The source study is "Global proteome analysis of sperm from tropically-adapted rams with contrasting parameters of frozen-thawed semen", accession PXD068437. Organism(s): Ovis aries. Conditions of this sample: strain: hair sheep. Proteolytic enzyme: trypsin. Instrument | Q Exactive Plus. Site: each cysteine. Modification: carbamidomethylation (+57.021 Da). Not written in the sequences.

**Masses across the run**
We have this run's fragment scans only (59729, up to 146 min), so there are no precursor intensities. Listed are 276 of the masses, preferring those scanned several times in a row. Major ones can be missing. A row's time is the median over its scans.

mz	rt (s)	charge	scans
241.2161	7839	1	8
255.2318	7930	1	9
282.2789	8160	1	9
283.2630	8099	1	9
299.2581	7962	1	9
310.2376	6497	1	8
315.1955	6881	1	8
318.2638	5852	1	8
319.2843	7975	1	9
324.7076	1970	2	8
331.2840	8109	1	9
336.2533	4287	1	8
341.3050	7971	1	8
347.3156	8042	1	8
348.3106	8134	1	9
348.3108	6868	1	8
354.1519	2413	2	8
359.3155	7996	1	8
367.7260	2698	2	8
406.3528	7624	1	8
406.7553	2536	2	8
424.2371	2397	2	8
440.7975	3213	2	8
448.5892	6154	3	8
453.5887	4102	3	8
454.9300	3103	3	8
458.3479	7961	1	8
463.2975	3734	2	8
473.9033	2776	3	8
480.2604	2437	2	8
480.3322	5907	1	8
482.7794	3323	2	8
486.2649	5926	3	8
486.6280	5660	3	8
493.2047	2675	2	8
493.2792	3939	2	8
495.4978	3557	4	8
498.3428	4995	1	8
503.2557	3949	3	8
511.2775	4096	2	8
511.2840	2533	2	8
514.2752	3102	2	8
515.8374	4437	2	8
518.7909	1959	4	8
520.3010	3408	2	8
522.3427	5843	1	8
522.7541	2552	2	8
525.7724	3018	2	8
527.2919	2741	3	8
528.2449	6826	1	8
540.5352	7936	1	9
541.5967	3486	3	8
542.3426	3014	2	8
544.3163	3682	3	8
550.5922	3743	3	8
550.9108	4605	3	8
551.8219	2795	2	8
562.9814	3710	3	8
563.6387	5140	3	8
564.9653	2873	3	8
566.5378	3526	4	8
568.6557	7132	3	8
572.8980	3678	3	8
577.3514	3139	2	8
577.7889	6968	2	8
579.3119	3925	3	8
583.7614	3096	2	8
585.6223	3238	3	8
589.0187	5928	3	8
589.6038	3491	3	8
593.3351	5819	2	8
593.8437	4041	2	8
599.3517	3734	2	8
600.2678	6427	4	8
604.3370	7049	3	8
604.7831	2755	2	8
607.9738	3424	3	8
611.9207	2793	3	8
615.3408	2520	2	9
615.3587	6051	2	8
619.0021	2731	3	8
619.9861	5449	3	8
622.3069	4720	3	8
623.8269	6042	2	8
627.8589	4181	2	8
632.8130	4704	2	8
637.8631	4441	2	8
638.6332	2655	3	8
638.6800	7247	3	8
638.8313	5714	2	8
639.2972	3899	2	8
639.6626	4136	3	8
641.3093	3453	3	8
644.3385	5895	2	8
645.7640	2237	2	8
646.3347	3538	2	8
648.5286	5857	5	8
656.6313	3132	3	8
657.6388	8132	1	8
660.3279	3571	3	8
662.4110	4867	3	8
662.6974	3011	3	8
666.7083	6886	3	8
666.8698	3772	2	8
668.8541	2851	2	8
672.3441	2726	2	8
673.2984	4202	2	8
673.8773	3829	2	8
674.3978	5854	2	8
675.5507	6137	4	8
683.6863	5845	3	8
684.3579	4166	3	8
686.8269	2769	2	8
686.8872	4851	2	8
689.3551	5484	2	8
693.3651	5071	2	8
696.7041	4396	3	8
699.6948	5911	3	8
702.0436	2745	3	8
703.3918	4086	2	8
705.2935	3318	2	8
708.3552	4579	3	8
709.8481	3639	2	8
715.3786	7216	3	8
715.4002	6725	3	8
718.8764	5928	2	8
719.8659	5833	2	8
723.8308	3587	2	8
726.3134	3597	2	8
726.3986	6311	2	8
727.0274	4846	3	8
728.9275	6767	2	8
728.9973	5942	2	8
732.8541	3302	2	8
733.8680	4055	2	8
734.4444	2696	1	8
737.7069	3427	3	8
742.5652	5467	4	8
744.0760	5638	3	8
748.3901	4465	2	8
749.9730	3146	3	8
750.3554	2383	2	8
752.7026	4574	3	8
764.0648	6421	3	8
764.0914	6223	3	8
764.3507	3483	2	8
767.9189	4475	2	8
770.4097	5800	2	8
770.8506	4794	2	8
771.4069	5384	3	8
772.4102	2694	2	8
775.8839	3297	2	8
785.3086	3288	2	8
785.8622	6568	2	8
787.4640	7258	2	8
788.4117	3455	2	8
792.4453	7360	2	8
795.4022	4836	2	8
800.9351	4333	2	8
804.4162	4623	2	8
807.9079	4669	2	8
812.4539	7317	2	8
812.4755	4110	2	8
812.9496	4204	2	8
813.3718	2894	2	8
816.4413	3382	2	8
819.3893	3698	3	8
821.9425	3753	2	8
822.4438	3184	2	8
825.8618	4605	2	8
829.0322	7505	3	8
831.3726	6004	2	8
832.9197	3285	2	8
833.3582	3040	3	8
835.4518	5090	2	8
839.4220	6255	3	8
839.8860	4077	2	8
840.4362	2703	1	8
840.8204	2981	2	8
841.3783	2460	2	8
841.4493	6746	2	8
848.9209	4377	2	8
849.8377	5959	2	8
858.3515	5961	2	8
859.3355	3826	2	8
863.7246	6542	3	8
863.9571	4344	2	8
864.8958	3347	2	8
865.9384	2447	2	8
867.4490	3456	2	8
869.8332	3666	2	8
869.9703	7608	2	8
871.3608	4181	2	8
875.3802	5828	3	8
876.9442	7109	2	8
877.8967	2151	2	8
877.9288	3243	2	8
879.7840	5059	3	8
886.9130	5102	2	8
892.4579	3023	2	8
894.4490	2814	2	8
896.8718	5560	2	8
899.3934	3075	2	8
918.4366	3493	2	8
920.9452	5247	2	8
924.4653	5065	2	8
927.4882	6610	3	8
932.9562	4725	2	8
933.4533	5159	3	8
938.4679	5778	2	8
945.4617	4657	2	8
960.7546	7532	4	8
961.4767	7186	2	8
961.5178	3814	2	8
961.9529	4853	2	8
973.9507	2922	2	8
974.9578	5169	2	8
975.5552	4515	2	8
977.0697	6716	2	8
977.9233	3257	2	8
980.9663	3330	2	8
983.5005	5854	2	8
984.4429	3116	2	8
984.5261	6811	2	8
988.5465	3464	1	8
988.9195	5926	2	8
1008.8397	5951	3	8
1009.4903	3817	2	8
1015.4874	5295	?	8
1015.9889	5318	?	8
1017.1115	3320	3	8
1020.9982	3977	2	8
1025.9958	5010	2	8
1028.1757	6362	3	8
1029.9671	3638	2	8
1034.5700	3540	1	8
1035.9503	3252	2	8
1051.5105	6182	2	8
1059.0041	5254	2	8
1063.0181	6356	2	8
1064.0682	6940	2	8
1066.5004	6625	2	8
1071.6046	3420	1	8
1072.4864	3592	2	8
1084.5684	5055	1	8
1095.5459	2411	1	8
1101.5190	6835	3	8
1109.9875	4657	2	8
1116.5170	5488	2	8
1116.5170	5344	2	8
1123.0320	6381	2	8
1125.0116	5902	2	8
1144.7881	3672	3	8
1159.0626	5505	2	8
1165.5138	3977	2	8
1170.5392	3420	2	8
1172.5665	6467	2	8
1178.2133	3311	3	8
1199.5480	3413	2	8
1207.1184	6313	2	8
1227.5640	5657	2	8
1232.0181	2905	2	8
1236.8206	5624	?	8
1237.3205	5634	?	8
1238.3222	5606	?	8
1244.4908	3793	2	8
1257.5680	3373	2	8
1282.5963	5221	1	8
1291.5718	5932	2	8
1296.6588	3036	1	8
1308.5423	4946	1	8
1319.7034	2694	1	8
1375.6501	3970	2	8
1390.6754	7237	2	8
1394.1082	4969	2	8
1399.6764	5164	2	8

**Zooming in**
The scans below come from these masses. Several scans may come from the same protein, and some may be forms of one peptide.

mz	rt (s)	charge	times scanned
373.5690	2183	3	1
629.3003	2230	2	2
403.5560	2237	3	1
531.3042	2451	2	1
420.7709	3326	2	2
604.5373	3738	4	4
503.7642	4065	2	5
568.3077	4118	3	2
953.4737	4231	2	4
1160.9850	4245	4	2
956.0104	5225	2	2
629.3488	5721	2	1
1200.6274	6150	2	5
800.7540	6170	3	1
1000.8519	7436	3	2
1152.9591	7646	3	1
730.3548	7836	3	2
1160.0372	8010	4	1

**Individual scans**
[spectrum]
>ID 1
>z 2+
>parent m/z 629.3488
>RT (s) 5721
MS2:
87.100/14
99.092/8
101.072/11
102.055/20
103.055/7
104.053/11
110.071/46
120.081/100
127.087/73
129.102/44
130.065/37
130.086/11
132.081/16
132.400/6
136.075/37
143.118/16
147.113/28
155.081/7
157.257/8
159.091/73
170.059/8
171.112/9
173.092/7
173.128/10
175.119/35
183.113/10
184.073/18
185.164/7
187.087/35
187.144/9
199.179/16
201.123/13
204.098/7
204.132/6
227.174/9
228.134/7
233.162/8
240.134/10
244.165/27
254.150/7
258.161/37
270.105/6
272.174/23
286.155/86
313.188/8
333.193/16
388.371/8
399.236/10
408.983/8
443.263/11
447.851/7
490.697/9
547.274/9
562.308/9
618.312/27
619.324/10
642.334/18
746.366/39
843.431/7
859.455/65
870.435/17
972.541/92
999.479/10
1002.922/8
ID: VWIIQAWWR - 99%
Peak assignments: 972.541 (y7) | 286.155 (b2) | 159.091 (Imm-W) | 859.455 (y6) | 746.366 (y5) | 258.161 (a2) | 175.119 (y1) | 618.312 (y4) | 101.072 (Imm-Q) | 399.236 (b3) | 547.274 (y3) | 313.188 (int(IQA))

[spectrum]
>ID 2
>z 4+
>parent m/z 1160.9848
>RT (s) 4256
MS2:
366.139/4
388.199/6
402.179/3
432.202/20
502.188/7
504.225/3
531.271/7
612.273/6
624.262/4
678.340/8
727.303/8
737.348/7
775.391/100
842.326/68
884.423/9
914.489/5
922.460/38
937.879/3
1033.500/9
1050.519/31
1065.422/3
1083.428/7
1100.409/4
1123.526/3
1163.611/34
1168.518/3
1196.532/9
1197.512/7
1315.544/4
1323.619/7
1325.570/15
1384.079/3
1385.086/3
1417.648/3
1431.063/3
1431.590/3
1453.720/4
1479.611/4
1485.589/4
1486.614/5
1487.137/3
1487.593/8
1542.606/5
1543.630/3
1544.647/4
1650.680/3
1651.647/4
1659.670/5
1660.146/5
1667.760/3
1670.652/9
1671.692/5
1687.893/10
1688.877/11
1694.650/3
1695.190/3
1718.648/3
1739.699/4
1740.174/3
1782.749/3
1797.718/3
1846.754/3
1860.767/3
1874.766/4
ID: DDDRPQDPGSLECGQGFSQQESGHCADTNECIQFPFVCPR - 90%
Peak assignments: 775.391 (y6) | 842.326 (b7) | 922.460 (y7) | 1163.611 (y9) | 1050.519 (y8) | 432.202 (y3) | 1325.570 (b12) | 1033.500 (y8-NH3) | 1196.532 (b11) | 1670.652 (b15) | 678.340 (y5) | 1487.593 (b27^2) | 727.303 (b6) | 531.271 (y4) | 1323.619 (y10) | 502.188 (b4) | 1083.428 (b10) | 388.199 (y6^2) | 1659.670 (b30^2) | 1542.606 (b14) | 1485.589 (b13) | 1739.699 (b31^2) | 1874.766 (b17) | 402.179 (int(CIQ)) | 1846.754 (a17) | 1168.518 (a11) | 937.879 (b17^2) | 504.225 (int(PFVC)) | 1667.760 (y13) | 1384.079 (y23^2) | 1065.422 (b10-H2O)

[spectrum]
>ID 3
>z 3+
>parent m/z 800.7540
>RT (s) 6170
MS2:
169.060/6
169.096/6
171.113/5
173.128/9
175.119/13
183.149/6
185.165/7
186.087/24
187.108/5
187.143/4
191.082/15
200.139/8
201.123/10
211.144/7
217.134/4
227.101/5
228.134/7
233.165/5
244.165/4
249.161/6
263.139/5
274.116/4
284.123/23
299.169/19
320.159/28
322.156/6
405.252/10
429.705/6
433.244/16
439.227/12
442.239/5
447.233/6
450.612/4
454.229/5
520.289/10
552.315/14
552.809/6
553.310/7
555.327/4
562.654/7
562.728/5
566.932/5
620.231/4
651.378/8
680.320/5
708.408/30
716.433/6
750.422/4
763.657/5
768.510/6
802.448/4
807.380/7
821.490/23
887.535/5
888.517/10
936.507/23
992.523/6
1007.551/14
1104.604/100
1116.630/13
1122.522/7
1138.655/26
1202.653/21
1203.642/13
ID: GVYIIGSSGFDSIPADLGVIYTR - 99%
Peak assignments: 1104.604 (y10) | 708.408 (y6) | 320.159 (b3) | 821.490 (y7) | 936.507 (y8) | 284.123 (int(PAD)) | 433.244 (b4) | 552.315 (y4) | 1007.551 (y9) | 175.119 (y1) | 439.227 (y3) | 405.252 (a4) | 201.123 (int(SI)) | 173.128 (int(SI-CO)) | 651.378 (y5) | 553.310 (y10^2 isotope) | 211.144 (int(IP)) | 169.096 (int(PA)) | 183.149 (int(IP-CO)) | 552.809 (y10^2) | 263.139 (int(VY)) | 171.113 (int(IG)) | 454.229 (int(PADLG))

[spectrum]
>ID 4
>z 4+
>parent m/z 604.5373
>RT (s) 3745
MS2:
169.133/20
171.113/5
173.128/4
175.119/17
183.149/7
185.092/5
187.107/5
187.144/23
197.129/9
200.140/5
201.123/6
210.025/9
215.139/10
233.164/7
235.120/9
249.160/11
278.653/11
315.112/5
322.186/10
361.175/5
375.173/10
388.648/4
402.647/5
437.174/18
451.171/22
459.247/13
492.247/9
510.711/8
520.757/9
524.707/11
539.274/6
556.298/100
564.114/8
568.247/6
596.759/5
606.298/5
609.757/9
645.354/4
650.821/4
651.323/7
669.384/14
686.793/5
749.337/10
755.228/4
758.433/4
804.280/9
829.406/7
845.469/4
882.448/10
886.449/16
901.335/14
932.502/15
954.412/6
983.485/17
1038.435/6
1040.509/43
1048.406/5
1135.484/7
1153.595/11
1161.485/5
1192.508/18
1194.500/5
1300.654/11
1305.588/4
ID: none found

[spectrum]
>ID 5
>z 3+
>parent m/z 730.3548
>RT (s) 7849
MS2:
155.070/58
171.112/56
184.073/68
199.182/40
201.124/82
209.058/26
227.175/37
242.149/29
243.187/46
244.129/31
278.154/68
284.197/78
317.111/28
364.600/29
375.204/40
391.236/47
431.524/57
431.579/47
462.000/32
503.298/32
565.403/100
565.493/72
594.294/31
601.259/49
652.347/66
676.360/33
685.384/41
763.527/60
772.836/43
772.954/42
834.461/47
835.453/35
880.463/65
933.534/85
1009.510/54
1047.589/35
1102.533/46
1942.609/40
ID: no confident match

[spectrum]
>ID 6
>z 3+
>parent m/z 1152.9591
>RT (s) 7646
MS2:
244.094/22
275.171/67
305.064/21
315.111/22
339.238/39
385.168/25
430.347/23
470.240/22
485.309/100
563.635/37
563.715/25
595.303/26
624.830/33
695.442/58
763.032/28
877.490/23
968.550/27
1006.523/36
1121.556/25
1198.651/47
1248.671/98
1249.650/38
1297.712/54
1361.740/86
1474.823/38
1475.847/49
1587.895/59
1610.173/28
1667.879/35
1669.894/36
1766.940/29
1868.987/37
ID: VTANQLHLELEILLGSGPCIVTECIPLPIKQ with an M+1 precursor - 90%
Peak assignments: 485.309 (y4) | 1248.671 (b11) | 1361.740 (b12) | 275.171 (y2) | 1587.895 (b14) | 695.442 (y6) | 1297.712 (y11) | 1198.651 (y10) | 339.238 (int(PIK)) | 1474.823 (b13) | 1868.987 (y17) | 1006.523 (b9) | 1669.894 (y30-H2O^2) | 1667.879 (y14) | 624.830 (b11^2) | 968.550 (y8) | 877.490 (b8) | 470.240 (int(PCIV)) | 315.111 (int(GPC))

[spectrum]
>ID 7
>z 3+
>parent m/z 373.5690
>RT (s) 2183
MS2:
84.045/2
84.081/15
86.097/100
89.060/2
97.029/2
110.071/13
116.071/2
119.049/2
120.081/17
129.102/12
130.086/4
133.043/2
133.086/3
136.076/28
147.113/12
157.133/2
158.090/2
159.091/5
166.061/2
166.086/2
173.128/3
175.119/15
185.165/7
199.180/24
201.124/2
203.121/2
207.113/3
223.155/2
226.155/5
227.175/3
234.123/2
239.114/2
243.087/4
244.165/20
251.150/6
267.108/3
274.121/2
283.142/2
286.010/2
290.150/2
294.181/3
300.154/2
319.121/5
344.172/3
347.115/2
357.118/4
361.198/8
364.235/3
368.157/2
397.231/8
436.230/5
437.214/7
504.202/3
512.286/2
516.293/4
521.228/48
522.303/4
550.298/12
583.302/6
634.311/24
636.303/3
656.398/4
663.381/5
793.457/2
ID: VLLHEGLLPK - 90%
Peak assignments: 86.097 (Imm-L/I) | 244.165 (y2) | 84.081 (Imm-K-NH3) | 110.071 (Imm-H) | 129.102 (y1-H2O) | 147.113 (y1) | 397.231 (y7^2) | 185.165 (a2) | 437.214 (int(LHEG)) | 226.155 (y2-H2O) | 130.086 (y1-NH3) | 656.398 (y6) | 364.235 (int(LLH)) | 300.154 (int(EGL)) | 793.457 (y7) | 84.045 (Imm-E-H2O)

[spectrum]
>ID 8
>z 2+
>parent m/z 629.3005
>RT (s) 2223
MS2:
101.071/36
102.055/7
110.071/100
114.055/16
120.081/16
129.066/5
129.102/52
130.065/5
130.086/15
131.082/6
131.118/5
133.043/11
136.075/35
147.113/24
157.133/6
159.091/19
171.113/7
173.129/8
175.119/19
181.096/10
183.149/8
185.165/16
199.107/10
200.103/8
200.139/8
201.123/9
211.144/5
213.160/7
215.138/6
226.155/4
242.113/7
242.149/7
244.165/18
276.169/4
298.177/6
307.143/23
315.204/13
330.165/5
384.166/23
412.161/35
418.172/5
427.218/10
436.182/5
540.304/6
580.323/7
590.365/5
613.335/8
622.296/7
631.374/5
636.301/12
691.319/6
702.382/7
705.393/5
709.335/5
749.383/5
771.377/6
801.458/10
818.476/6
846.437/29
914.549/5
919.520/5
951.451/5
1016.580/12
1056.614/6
ID: (pyro)-QYHPLSLECK - 99%
Peak assignments: 110.071 (Imm-H) | 129.102 (y1-H2O) | 101.071 (Imm-Q) | 136.075 (Imm-Y) | 412.161 (b3) | 846.437 (y7) | 147.113 (y1) | 307.143 (y2) | 384.166 (a3) | 130.086 (y1-NH3) | 636.301 (y5) | 133.043 (Imm-C(cam)) | 201.123 (int(LS)) | 183.149 (int(PL-CO)) | 173.129 (int(LS-CO)) | 102.055 (Imm-E) | 622.296 (b5) | 540.304 (int(PLSLE)) | 691.319 (b6-H2O) | 298.177 (int(PLS)) | 436.182 (y3) | 709.335 (b6) | 418.172 (y3-H2O) | 211.144 (int(PL)) | 749.383 (y6) | 330.165 (int(SLE)) | 951.451 (b8)

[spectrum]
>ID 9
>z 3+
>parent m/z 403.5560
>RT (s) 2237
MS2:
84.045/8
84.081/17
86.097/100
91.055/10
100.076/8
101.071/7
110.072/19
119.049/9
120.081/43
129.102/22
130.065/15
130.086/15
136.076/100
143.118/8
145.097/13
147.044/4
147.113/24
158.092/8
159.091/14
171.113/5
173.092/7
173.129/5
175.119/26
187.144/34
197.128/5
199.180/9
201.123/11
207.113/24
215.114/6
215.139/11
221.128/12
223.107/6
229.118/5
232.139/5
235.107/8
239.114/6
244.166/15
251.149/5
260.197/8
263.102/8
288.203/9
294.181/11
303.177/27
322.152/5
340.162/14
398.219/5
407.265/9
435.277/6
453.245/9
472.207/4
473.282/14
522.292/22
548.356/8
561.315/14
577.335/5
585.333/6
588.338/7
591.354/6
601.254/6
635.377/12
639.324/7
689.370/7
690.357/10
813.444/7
ID: TTHLPWAVAGR - 99%
Peak assignments: 86.097 (Imm-L/I) | 303.177 (y3) | 175.119 (y1) | 110.072 (Imm-H) | 340.162 (b3) | 473.282 (y5) | 159.091 (Imm-W) | 453.245 (b4) | 158.092 (y1-NH3) | 215.114 (y2-NH3) | 322.152 (b3-H2O) | 232.139 (y2)

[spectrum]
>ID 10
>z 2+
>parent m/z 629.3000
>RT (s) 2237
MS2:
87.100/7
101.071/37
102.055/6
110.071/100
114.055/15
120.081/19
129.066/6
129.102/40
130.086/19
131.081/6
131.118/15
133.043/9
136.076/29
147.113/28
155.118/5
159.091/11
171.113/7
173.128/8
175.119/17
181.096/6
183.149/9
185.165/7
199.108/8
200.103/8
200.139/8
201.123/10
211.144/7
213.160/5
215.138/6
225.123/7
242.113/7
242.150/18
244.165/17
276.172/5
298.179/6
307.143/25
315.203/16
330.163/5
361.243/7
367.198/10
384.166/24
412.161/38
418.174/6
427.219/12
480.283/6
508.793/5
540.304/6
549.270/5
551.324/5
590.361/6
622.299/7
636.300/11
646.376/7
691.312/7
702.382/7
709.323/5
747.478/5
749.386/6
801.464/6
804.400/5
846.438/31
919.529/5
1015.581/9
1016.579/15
The same precursor as scan 8 and at about the same time. The peaks in common include scan 8's b3, b5, b6, y1, y2, y5, y6 and y7.
ID: (pyro)-QYHPLSLECK - 99%
Peak assignments: 110.071 (Imm-H) | 129.102 (y1-H2O) | 412.161 (b3) | 101.071 (Imm-Q) | 846.438 (y7) | 136.076 (Imm-Y) | 147.113 (y1) | 307.143 (y2) | 384.166 (a3) | 130.086 (y1-NH3) | 636.300 (y5) | 201.123 (int(LS)) | 133.043 (Imm-C(cam)) | 183.149 (int(PL-CO)) | 173.128 (int(LS-CO)) | 622.299 (b5) | 211.144 (int(PL)) | 102.055 (Imm-E) | 298.179 (int(PLS)) | 540.304 (int(PLSLE)) | 418.174 (y3-H2O) | 749.386 (y6) | 330.163 (int(SLE)) | 804.400 (b7-H2O) | 709.323 (b6) | 549.270 (y4)

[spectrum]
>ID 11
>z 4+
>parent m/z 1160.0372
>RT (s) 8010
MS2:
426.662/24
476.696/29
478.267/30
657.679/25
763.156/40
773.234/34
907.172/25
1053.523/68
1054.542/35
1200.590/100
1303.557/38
ID: QGLLGAYHEEACFSLTIPFQPEDPALSSMCAYFLDNRNM(ox)K - 40%; alternatively QGLLGAYHEEACFSLTIPFQPEDPALSSM(ox)CAYFLDNRNMK - 20%
Positional isomers that this scan does not fully resolve.
Peak assignments under the best match: 1053.523 (y8)

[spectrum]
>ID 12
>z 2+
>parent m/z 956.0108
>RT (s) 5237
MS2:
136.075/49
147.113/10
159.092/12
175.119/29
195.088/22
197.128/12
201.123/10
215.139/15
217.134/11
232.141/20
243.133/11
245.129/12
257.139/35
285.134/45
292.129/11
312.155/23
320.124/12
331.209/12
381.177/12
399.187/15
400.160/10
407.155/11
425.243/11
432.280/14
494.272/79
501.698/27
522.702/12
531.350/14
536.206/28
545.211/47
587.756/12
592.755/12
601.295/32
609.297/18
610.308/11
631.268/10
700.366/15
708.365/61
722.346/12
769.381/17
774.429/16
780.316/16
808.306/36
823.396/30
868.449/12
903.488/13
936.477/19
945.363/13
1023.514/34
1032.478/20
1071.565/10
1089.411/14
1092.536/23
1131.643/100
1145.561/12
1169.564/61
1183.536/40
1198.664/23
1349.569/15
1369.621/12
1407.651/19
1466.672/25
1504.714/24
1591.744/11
ID: ELSSYSIPFLGADVSVVK - 90%
Peak assignments: 1131.643 (y11) | 136.075 (Imm-Y) | 312.155 (b3-H2O) | 774.429 (y8) | 215.139 (a2) | 399.187 (b4-H2O) | 531.350 (y5) | 432.280 (y4) | 243.133 (b2) | 147.113 (y1)

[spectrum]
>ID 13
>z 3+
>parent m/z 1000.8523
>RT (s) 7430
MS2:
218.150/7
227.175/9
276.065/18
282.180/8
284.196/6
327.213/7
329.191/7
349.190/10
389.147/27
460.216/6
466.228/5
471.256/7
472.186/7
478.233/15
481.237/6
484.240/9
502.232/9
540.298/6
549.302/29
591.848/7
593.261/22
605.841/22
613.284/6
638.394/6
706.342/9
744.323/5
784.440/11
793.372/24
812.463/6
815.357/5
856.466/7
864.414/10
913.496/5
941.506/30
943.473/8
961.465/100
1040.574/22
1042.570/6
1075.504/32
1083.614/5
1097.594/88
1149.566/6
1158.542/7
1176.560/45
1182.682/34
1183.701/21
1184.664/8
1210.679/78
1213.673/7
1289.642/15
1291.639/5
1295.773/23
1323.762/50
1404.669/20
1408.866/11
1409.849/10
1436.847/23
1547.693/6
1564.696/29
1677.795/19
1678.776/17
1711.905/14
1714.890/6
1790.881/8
ID: LGRPTLSSEVGIIICDITNPASLDEMAK - 99%
Peak assignments: 961.465 (y9) | 1097.594 (b11) | 1210.679 (b12) | 1323.762 (b13) | 1176.560 (y11) | 1182.682 (a12) | 1075.504 (y10) | 941.506 (b9) | 1564.696 (y14) | 549.302 (b11^2) | 389.147 (int(ICD)) | 793.372 (y7) | 1436.847 (b14) | 1295.773 (a13) | 593.261 (y5) | 605.841 (b12^2) | 1040.574 (b10) | 1404.669 (y13) | 1677.795 (y15) | 276.065 (int(CD)) | 478.233 (y4) | 1289.642 (y12) | 1711.905 (b16) | 349.190 (y3) | 864.414 (y8) | 706.342 (y6) | 484.240 (int(PASLD)) | 227.175 (int(II)) | 502.232 (int(IICD)) | 1790.881 (y16) | 471.256 (b9^2) | 218.150 (y2) | 327.213 (b3) | 1158.542 (y11-H2O) | 284.196 (int(GII)) | 812.463 (b8) | 638.394 (b6) | 613.284 (int(PASLDE)) | 540.298 (b11-H2O^2) | 481.237 (y9^2)

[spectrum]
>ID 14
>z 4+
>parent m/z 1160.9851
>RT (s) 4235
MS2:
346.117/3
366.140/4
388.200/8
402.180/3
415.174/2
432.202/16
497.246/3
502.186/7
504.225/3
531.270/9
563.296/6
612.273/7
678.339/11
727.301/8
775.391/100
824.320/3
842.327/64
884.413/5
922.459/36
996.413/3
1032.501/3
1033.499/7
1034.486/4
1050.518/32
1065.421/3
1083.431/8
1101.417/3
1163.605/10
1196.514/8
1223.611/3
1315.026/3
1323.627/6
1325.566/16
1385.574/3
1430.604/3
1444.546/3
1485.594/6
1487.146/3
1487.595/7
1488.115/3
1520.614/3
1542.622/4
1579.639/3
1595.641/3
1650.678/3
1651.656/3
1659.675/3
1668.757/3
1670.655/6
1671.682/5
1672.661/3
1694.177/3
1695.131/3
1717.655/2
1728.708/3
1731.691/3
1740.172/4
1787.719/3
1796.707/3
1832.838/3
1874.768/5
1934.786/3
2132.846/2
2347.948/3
Same precursor as scan 2 and at about the same time. Recurring here: that scan's y4, y5, y6, y6^2, y7, y8, y9 and y10.
ID: DDDRPQDPGSLECGQGFSQQESGHCADTNECIQFPFVCPR - 99%
Peak assignments: 775.391 (y6) | 842.327 (b7) | 922.459 (y7) | 1050.518 (y8) | 1325.566 (b12) | 432.202 (y3) | 678.339 (y5) | 1163.605 (y9) | 531.270 (y4) | 727.301 (b6) | 388.200 (y6^2) | 1083.431 (b10) | 1196.514 (b11) | 502.186 (b4) | 1033.499 (y8-NH3) | 1487.595 (b27^2) | 1485.594 (b13) | 1323.627 (y10) | 1670.655 (b15) | 1874.768 (b17) | 1542.622 (b14) | 1065.421 (b10-H2O) | 824.320 (b7-H2O) | 402.180 (int(CIQ)) | 346.117 (int(CGQ)) | 996.413 (b9) | 497.246 (int(DRPQ)) | 504.225 (int(PFVC)) | 415.174 (y3-NH3)

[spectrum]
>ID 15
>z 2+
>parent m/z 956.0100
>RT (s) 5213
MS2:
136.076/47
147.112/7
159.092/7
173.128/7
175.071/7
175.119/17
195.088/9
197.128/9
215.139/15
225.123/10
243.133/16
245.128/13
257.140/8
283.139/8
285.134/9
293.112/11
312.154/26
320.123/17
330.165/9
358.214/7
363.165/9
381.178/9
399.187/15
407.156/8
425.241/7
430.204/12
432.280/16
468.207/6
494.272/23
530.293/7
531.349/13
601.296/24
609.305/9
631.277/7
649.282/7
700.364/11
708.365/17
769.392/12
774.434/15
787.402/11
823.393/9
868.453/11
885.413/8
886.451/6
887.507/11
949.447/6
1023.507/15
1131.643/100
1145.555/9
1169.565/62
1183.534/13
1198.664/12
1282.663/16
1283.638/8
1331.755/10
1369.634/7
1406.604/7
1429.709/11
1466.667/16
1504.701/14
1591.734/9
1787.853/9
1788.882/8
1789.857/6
Same precursor as scan 12 and at about the same time. Shared peaks include scan 12's b2, y1, y4, y5, y8 and y11.
ID: ELSSYSIPFLGADVSVVK - 99%
Peak assignments: 1131.643 (y11) | 136.076 (Imm-Y) | 312.154 (b3-H2O) | 601.296 (int(PFLGAD)) | 243.133 (b2) | 432.280 (y4) | 774.434 (y8) | 215.139 (a2) | 399.187 (b4-H2O) | 531.349 (y5) | 1331.755 (y13) | 225.123 (b2-H2O) | 330.165 (b3) | 649.282 (b6-H2O) | 147.112 (y1) | 358.214 (int(IPF))

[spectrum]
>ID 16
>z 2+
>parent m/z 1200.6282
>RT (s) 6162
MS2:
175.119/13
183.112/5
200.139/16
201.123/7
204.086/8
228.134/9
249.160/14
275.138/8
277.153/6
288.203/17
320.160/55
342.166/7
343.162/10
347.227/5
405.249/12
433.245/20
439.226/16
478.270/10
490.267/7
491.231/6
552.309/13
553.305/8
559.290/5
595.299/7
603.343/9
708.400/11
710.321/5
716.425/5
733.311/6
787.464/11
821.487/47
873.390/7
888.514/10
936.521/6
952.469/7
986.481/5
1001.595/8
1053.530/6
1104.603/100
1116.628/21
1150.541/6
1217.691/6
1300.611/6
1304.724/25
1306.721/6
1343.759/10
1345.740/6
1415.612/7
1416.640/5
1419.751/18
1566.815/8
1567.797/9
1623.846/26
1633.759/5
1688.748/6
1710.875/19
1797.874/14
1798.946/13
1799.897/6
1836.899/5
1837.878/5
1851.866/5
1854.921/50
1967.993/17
Same neutral mass as scan 3, in a different charge state and at about the same time. Recurring here: scan 3's b4, y1, y3, y4, y6, y7, y8 and y10.
ID: GVYIIGSSGFDSIPADLGVIYTR - 99%
Peak assignments: 1104.603 (y10) | 320.160 (b3) | 1854.921 (y18) | 821.487 (y7) | 1623.846 (y15) | 1304.724 (y12) | 433.245 (b4) | 1710.875 (y16) | 1419.751 (y13) | 1967.993 (y19) | 439.226 (y3) | 1797.874 (y17) | 249.160 (int(YI-CO)) | 552.309 (y4) | 175.119 (y1) | 405.249 (a4) | 708.400 (y6) | 603.343 (b6) | 1566.815 (y14) | 201.123 (int(SI)) | 1217.691 (y11) | 277.153 (int(YI)) | 936.521 (y8) | 1836.899 (y18-H2O) | 1837.878 (y18-NH3) | 183.112 (int(SI-H2O))

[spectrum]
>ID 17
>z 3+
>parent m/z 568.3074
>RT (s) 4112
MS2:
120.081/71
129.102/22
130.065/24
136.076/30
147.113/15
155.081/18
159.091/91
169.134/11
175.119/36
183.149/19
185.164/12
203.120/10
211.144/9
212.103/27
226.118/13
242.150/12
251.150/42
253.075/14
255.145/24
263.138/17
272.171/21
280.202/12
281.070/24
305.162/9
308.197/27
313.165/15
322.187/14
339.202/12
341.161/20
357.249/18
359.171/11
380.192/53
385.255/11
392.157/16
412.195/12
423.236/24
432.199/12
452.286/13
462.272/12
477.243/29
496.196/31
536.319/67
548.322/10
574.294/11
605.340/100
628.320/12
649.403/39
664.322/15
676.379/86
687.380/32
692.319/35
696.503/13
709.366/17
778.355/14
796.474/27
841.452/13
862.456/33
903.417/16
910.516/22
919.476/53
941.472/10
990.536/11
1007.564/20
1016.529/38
ID: LHEPPIPGWAGYLPR - 99%
Peak assignments: 605.340 (y5) | 159.091 (Imm-W) | 676.379 (y6) | 380.192 (b3) | 919.476 (y8) | 251.150 (b2) | 1016.529 (y9) | 175.119 (y1) | 862.456 (y7) | 687.380 (b6) | 136.076 (Imm-Y) | 477.243 (b4) | 308.197 (int(PPI)) | 255.145 (y2-NH3) | 272.171 (y2) | 341.161 (int(PGW)) | 183.149 (int(PI-CO)) | 155.081 (int(PG)) | 841.452 (b8) | 412.195 (int(PGWA)) | 462.272 (int(PPIPG)) | 385.255 (y3) | 574.294 (b5) | 548.322 (y4) | 211.144 (int(PI))

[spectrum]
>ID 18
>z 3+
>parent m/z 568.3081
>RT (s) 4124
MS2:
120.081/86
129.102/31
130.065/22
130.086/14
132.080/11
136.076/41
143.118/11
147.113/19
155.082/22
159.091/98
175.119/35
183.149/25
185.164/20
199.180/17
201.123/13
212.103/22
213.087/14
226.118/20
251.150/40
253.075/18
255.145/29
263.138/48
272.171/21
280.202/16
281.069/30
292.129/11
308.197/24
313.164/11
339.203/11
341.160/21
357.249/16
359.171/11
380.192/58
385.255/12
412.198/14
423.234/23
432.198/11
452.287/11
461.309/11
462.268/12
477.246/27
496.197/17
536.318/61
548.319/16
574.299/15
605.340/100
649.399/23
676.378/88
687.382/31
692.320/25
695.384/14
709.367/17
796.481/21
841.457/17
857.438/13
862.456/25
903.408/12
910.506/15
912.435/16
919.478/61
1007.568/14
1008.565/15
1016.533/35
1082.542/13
The same precursor as scan 17 and at about the same time. The peaks in common include that scan's y2, y3, y4, y5, y6, y7, y8 and y9.
ID: LHEPPIPGWAGYLPR - 99%
Peak assignments: 605.340 (y5) | 159.091 (Imm-W) | 676.378 (y6) | 919.478 (y8) | 380.192 (b3) | 136.076 (Imm-Y) | 251.150 (b2) | 1016.533 (y9) | 175.119 (y1) | 687.382 (b6) | 255.145 (y2-NH3) | 477.246 (b4) | 862.456 (y7) | 308.197 (int(PPI)) | 155.082 (int(PG)) | 272.171 (y2) | 341.160 (int(PGW)) | 841.457 (b8) | 548.319 (y4) | 574.299 (b5) | 412.198 (int(PGWA)) | 462.268 (int(PPIPG)) | 385.255 (y3) | 292.129 (int(AGY))

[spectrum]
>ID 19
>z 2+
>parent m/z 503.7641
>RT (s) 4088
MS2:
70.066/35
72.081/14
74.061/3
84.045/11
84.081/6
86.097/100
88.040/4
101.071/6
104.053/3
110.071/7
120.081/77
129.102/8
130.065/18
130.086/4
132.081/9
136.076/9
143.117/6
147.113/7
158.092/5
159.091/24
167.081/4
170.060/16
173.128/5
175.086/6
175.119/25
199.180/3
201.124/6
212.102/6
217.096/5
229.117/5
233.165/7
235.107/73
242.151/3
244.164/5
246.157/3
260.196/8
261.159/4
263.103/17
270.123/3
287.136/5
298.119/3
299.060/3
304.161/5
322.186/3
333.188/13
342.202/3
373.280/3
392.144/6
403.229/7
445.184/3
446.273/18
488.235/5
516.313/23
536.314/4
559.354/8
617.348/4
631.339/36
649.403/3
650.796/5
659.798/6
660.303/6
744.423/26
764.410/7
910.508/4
ID: DFLDLVER - 99%
Peak assignments: 86.097 (Imm-L/I) | 120.081 (Imm-F) | 235.107 (a2) | 631.339 (y5) | 744.423 (y6) | 175.119 (y1) | 516.313 (y4) | 263.103 (b2) | 72.081 (Imm-V) | 84.045 (Imm-E-H2O) | 233.165 (int(FL-CO)) | 403.229 (y3) | 201.124 (int(LD-CO)) | 304.161 (y2) | 229.117 (int(LD)) | 158.092 (y1-NH3) | 287.136 (y2-NH3) | 261.159 (int(FL)) | 88.040 (a1) | 342.202 (int(LDL))

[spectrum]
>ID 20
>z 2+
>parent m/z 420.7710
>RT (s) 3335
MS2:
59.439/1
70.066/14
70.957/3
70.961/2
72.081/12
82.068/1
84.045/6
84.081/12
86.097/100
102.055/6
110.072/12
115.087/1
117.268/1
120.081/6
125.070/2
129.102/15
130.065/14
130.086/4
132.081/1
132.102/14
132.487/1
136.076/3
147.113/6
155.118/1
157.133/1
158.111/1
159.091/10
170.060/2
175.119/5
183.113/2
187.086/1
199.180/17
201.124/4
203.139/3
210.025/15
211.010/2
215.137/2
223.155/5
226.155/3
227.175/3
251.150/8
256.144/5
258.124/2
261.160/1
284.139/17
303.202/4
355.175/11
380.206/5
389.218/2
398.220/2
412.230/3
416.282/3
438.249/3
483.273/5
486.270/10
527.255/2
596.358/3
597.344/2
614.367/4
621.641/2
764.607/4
ID: unassigned

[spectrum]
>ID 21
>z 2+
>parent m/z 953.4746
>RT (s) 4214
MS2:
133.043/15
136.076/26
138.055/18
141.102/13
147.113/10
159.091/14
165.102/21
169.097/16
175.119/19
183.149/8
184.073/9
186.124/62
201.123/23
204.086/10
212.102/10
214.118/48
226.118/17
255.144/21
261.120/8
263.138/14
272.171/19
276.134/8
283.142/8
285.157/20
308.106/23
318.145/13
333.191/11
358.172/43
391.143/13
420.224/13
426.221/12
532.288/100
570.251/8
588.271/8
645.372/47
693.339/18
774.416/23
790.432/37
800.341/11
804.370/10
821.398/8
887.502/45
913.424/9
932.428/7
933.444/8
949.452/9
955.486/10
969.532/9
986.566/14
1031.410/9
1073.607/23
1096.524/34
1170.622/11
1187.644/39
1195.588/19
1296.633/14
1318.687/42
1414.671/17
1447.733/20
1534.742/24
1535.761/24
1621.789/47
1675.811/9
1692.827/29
ID: NVASSEMNSVLEIPYPR - 99%
Peak assignments: 532.288 (y4) | 186.124 (a2) | 214.118 (b2) | 645.372 (y5) | 1621.789 (y14) | 887.502 (y7) | 1318.687 (y11) | 1187.644 (y10) | 1692.827 (y15) | 136.076 (Imm-Y) | 1534.742 (y13) | 1073.607 (y9) | 774.416 (y6) | 255.144 (y2-NH3) | 1447.733 (y12) | 285.157 (b3) | 175.119 (y1) | 272.171 (y2) | 986.566 (y8) | 1170.622 (y10-NH3) | 969.532 (y8-NH3) | 1675.811 (y15-NH3) | 570.251 (b6-H2O) | 588.271 (b6)
Probably mixed in: FCTAQTVFQQCLSWK [z=2] - 147.113 (y1) | 308.106 (b2) | 333.191 (y2) | 420.224 (y3) | 693.339 (y5) | 821.398 (y6) | 949.452 (y7) | 1096.524 (y8) | 1195.588 (y9)

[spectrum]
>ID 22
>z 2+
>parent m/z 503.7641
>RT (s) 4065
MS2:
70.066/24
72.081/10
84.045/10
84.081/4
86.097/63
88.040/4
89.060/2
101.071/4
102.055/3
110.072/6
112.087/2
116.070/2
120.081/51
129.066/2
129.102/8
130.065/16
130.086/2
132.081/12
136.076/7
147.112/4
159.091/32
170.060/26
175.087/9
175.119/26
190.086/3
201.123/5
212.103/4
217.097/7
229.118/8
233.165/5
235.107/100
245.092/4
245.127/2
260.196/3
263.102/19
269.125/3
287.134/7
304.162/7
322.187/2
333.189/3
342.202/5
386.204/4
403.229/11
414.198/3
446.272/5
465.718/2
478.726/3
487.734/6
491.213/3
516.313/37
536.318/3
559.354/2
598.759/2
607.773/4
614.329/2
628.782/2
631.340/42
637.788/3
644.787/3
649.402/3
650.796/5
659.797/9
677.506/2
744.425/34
Same precursor as scan 19 and at about the same time. Recurring here: that scan's b2, y1, y2, y3, y4, y5 and y6.
ID: DFLDLVER - 99%
Peak assignments: 235.107 (a2) | 86.097 (Imm-L/I) | 120.081 (Imm-F) | 631.340 (y5) | 516.313 (y4) | 744.425 (y6) | 175.119 (y1) | 263.102 (b2) | 403.229 (y3) | 84.045 (Imm-E-H2O) | 72.081 (Imm-V) | 229.118 (int(LD)) | 287.134 (y2-NH3) | 304.162 (y2) | 342.202 (int(LDL)) | 201.123 (int(LD-CO)) | 245.092 (b2-H2O) | 88.040 (a1) | 386.204 (y3-NH3) | 102.055 (Imm-E) | 491.213 (b4) | 112.087 (Imm-R-NH3)

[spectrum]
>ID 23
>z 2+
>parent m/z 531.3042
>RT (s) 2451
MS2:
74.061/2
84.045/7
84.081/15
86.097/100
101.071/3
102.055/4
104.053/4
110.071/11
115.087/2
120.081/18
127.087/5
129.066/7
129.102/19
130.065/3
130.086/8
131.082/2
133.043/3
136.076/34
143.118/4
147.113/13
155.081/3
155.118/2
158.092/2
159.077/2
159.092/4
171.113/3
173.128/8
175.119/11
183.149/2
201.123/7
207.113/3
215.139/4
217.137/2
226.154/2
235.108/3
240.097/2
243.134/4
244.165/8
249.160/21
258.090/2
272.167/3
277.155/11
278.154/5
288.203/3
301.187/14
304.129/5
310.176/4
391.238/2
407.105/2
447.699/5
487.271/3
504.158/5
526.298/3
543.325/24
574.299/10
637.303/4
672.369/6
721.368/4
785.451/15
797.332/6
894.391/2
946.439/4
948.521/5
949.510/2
ID: IYLEPLSAR - 99%
Peak assignments: 86.097 (Imm-L/I) | 136.076 (Imm-Y) | 543.325 (y5) | 249.160 (a2) | 785.451 (y7) | 277.155 (b2) | 175.119 (y1) | 173.128 (int(LS-CO)) | 201.123 (int(LS)) | 84.045 (Imm-E-H2O) | 672.369 (y6) | 948.521 (y8) | 102.055 (Imm-E) | 243.134 (int(LE)) | 215.139 (int(LE-CO)) | 526.298 (y5-NH3) | 272.167 (y5^2) | 158.092 (y1-NH3) | 159.077 (int(SA)) | 131.082 (int(SA-CO))

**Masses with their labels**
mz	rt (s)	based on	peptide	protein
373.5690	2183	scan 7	VLLHEGLLPK	SPMIP5
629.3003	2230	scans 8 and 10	(pyro)-QYHPLSLECK	SPMIP5
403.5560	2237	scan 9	TTHLPWAVAGR	SCCPDH
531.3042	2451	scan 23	IYLEPLSAR	SPMIP5
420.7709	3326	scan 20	unassigned	-
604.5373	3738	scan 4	unassigned	-
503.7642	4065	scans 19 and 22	DFLDLVER	SPMIP5
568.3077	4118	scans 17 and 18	LHEPPIPGWAGYLPR	SPMIP5
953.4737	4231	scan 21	NVASSEMNSVLEIPYPR	CRTAC1
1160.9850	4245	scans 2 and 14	DDDRPQDPGSLECGQGFSQQESGHCADTNECIQFPFVCPR	CRTAC1
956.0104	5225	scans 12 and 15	ELSSYSIPFLGADVSVVK	SCCPDH
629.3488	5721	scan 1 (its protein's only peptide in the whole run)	VWIIQAWWR	U3 small nucleolar RNA-interacting protein 2 (A0A835ZQ00) (rests on one peptide)
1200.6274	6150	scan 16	GVYIIGSSGFDSIPADLGVIYTR	SCCPDH
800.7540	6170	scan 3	GVYIIGSSGFDSIPADLGVIYTR	SCCPDH
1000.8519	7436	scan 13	LGRPTLSSEVGIIICDITNPASLDEMAK	SCCPDH
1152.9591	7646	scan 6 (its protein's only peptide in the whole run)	VTANQLHLELEILLGSGPCIVTECIPLPIKQ with an M+1 precursor	U3 small nucleolar RNA-interacting protein 2 (A0A835ZQ00) (rests on one peptide)
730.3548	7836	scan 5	unassigned	-
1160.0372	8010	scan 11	QGLLGAYHEEACFSLTIPFQPEDPALSSMCAYFLDNRNM(ox)K (only a guess)	NTF2 domain-containing protein (A0A835ZRS3), if the peptide is right

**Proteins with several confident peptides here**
- Scans 1 and 6: 2 peptides of U3 small nucleolar RNA-interacting protein 2 (JEQ12_008420, A0A835ZQ00). These scans cover residues 568-576 and 648-678 of its 678 residues.
- Scans 2, 14 and 21: 2 peptides of Cartilage acidic protein 1 (CRTAC1, A0AC11CAF7). These scans cover residues 516-572 of its 656 residues.
- Scans 3, 9, 12, 13, 15 and 16: 4 peptides of Saccharopine dehydrogenase (putative) (SCCPDH, A0AC11E3N7). These scans cover residues 37-47, 63-90, 145-167 and 240-257 of its 429 residues.
- Scans 7, 8, 10, 17, 18, 19, 22 and 23: 5 peptides of Sperm microtubule inner protein 5 (SPMIP5, A0AC11DV96). These scans cover residues 85-94, 100-114, 136-143, 171-180 and 222-230 of its 235 residues.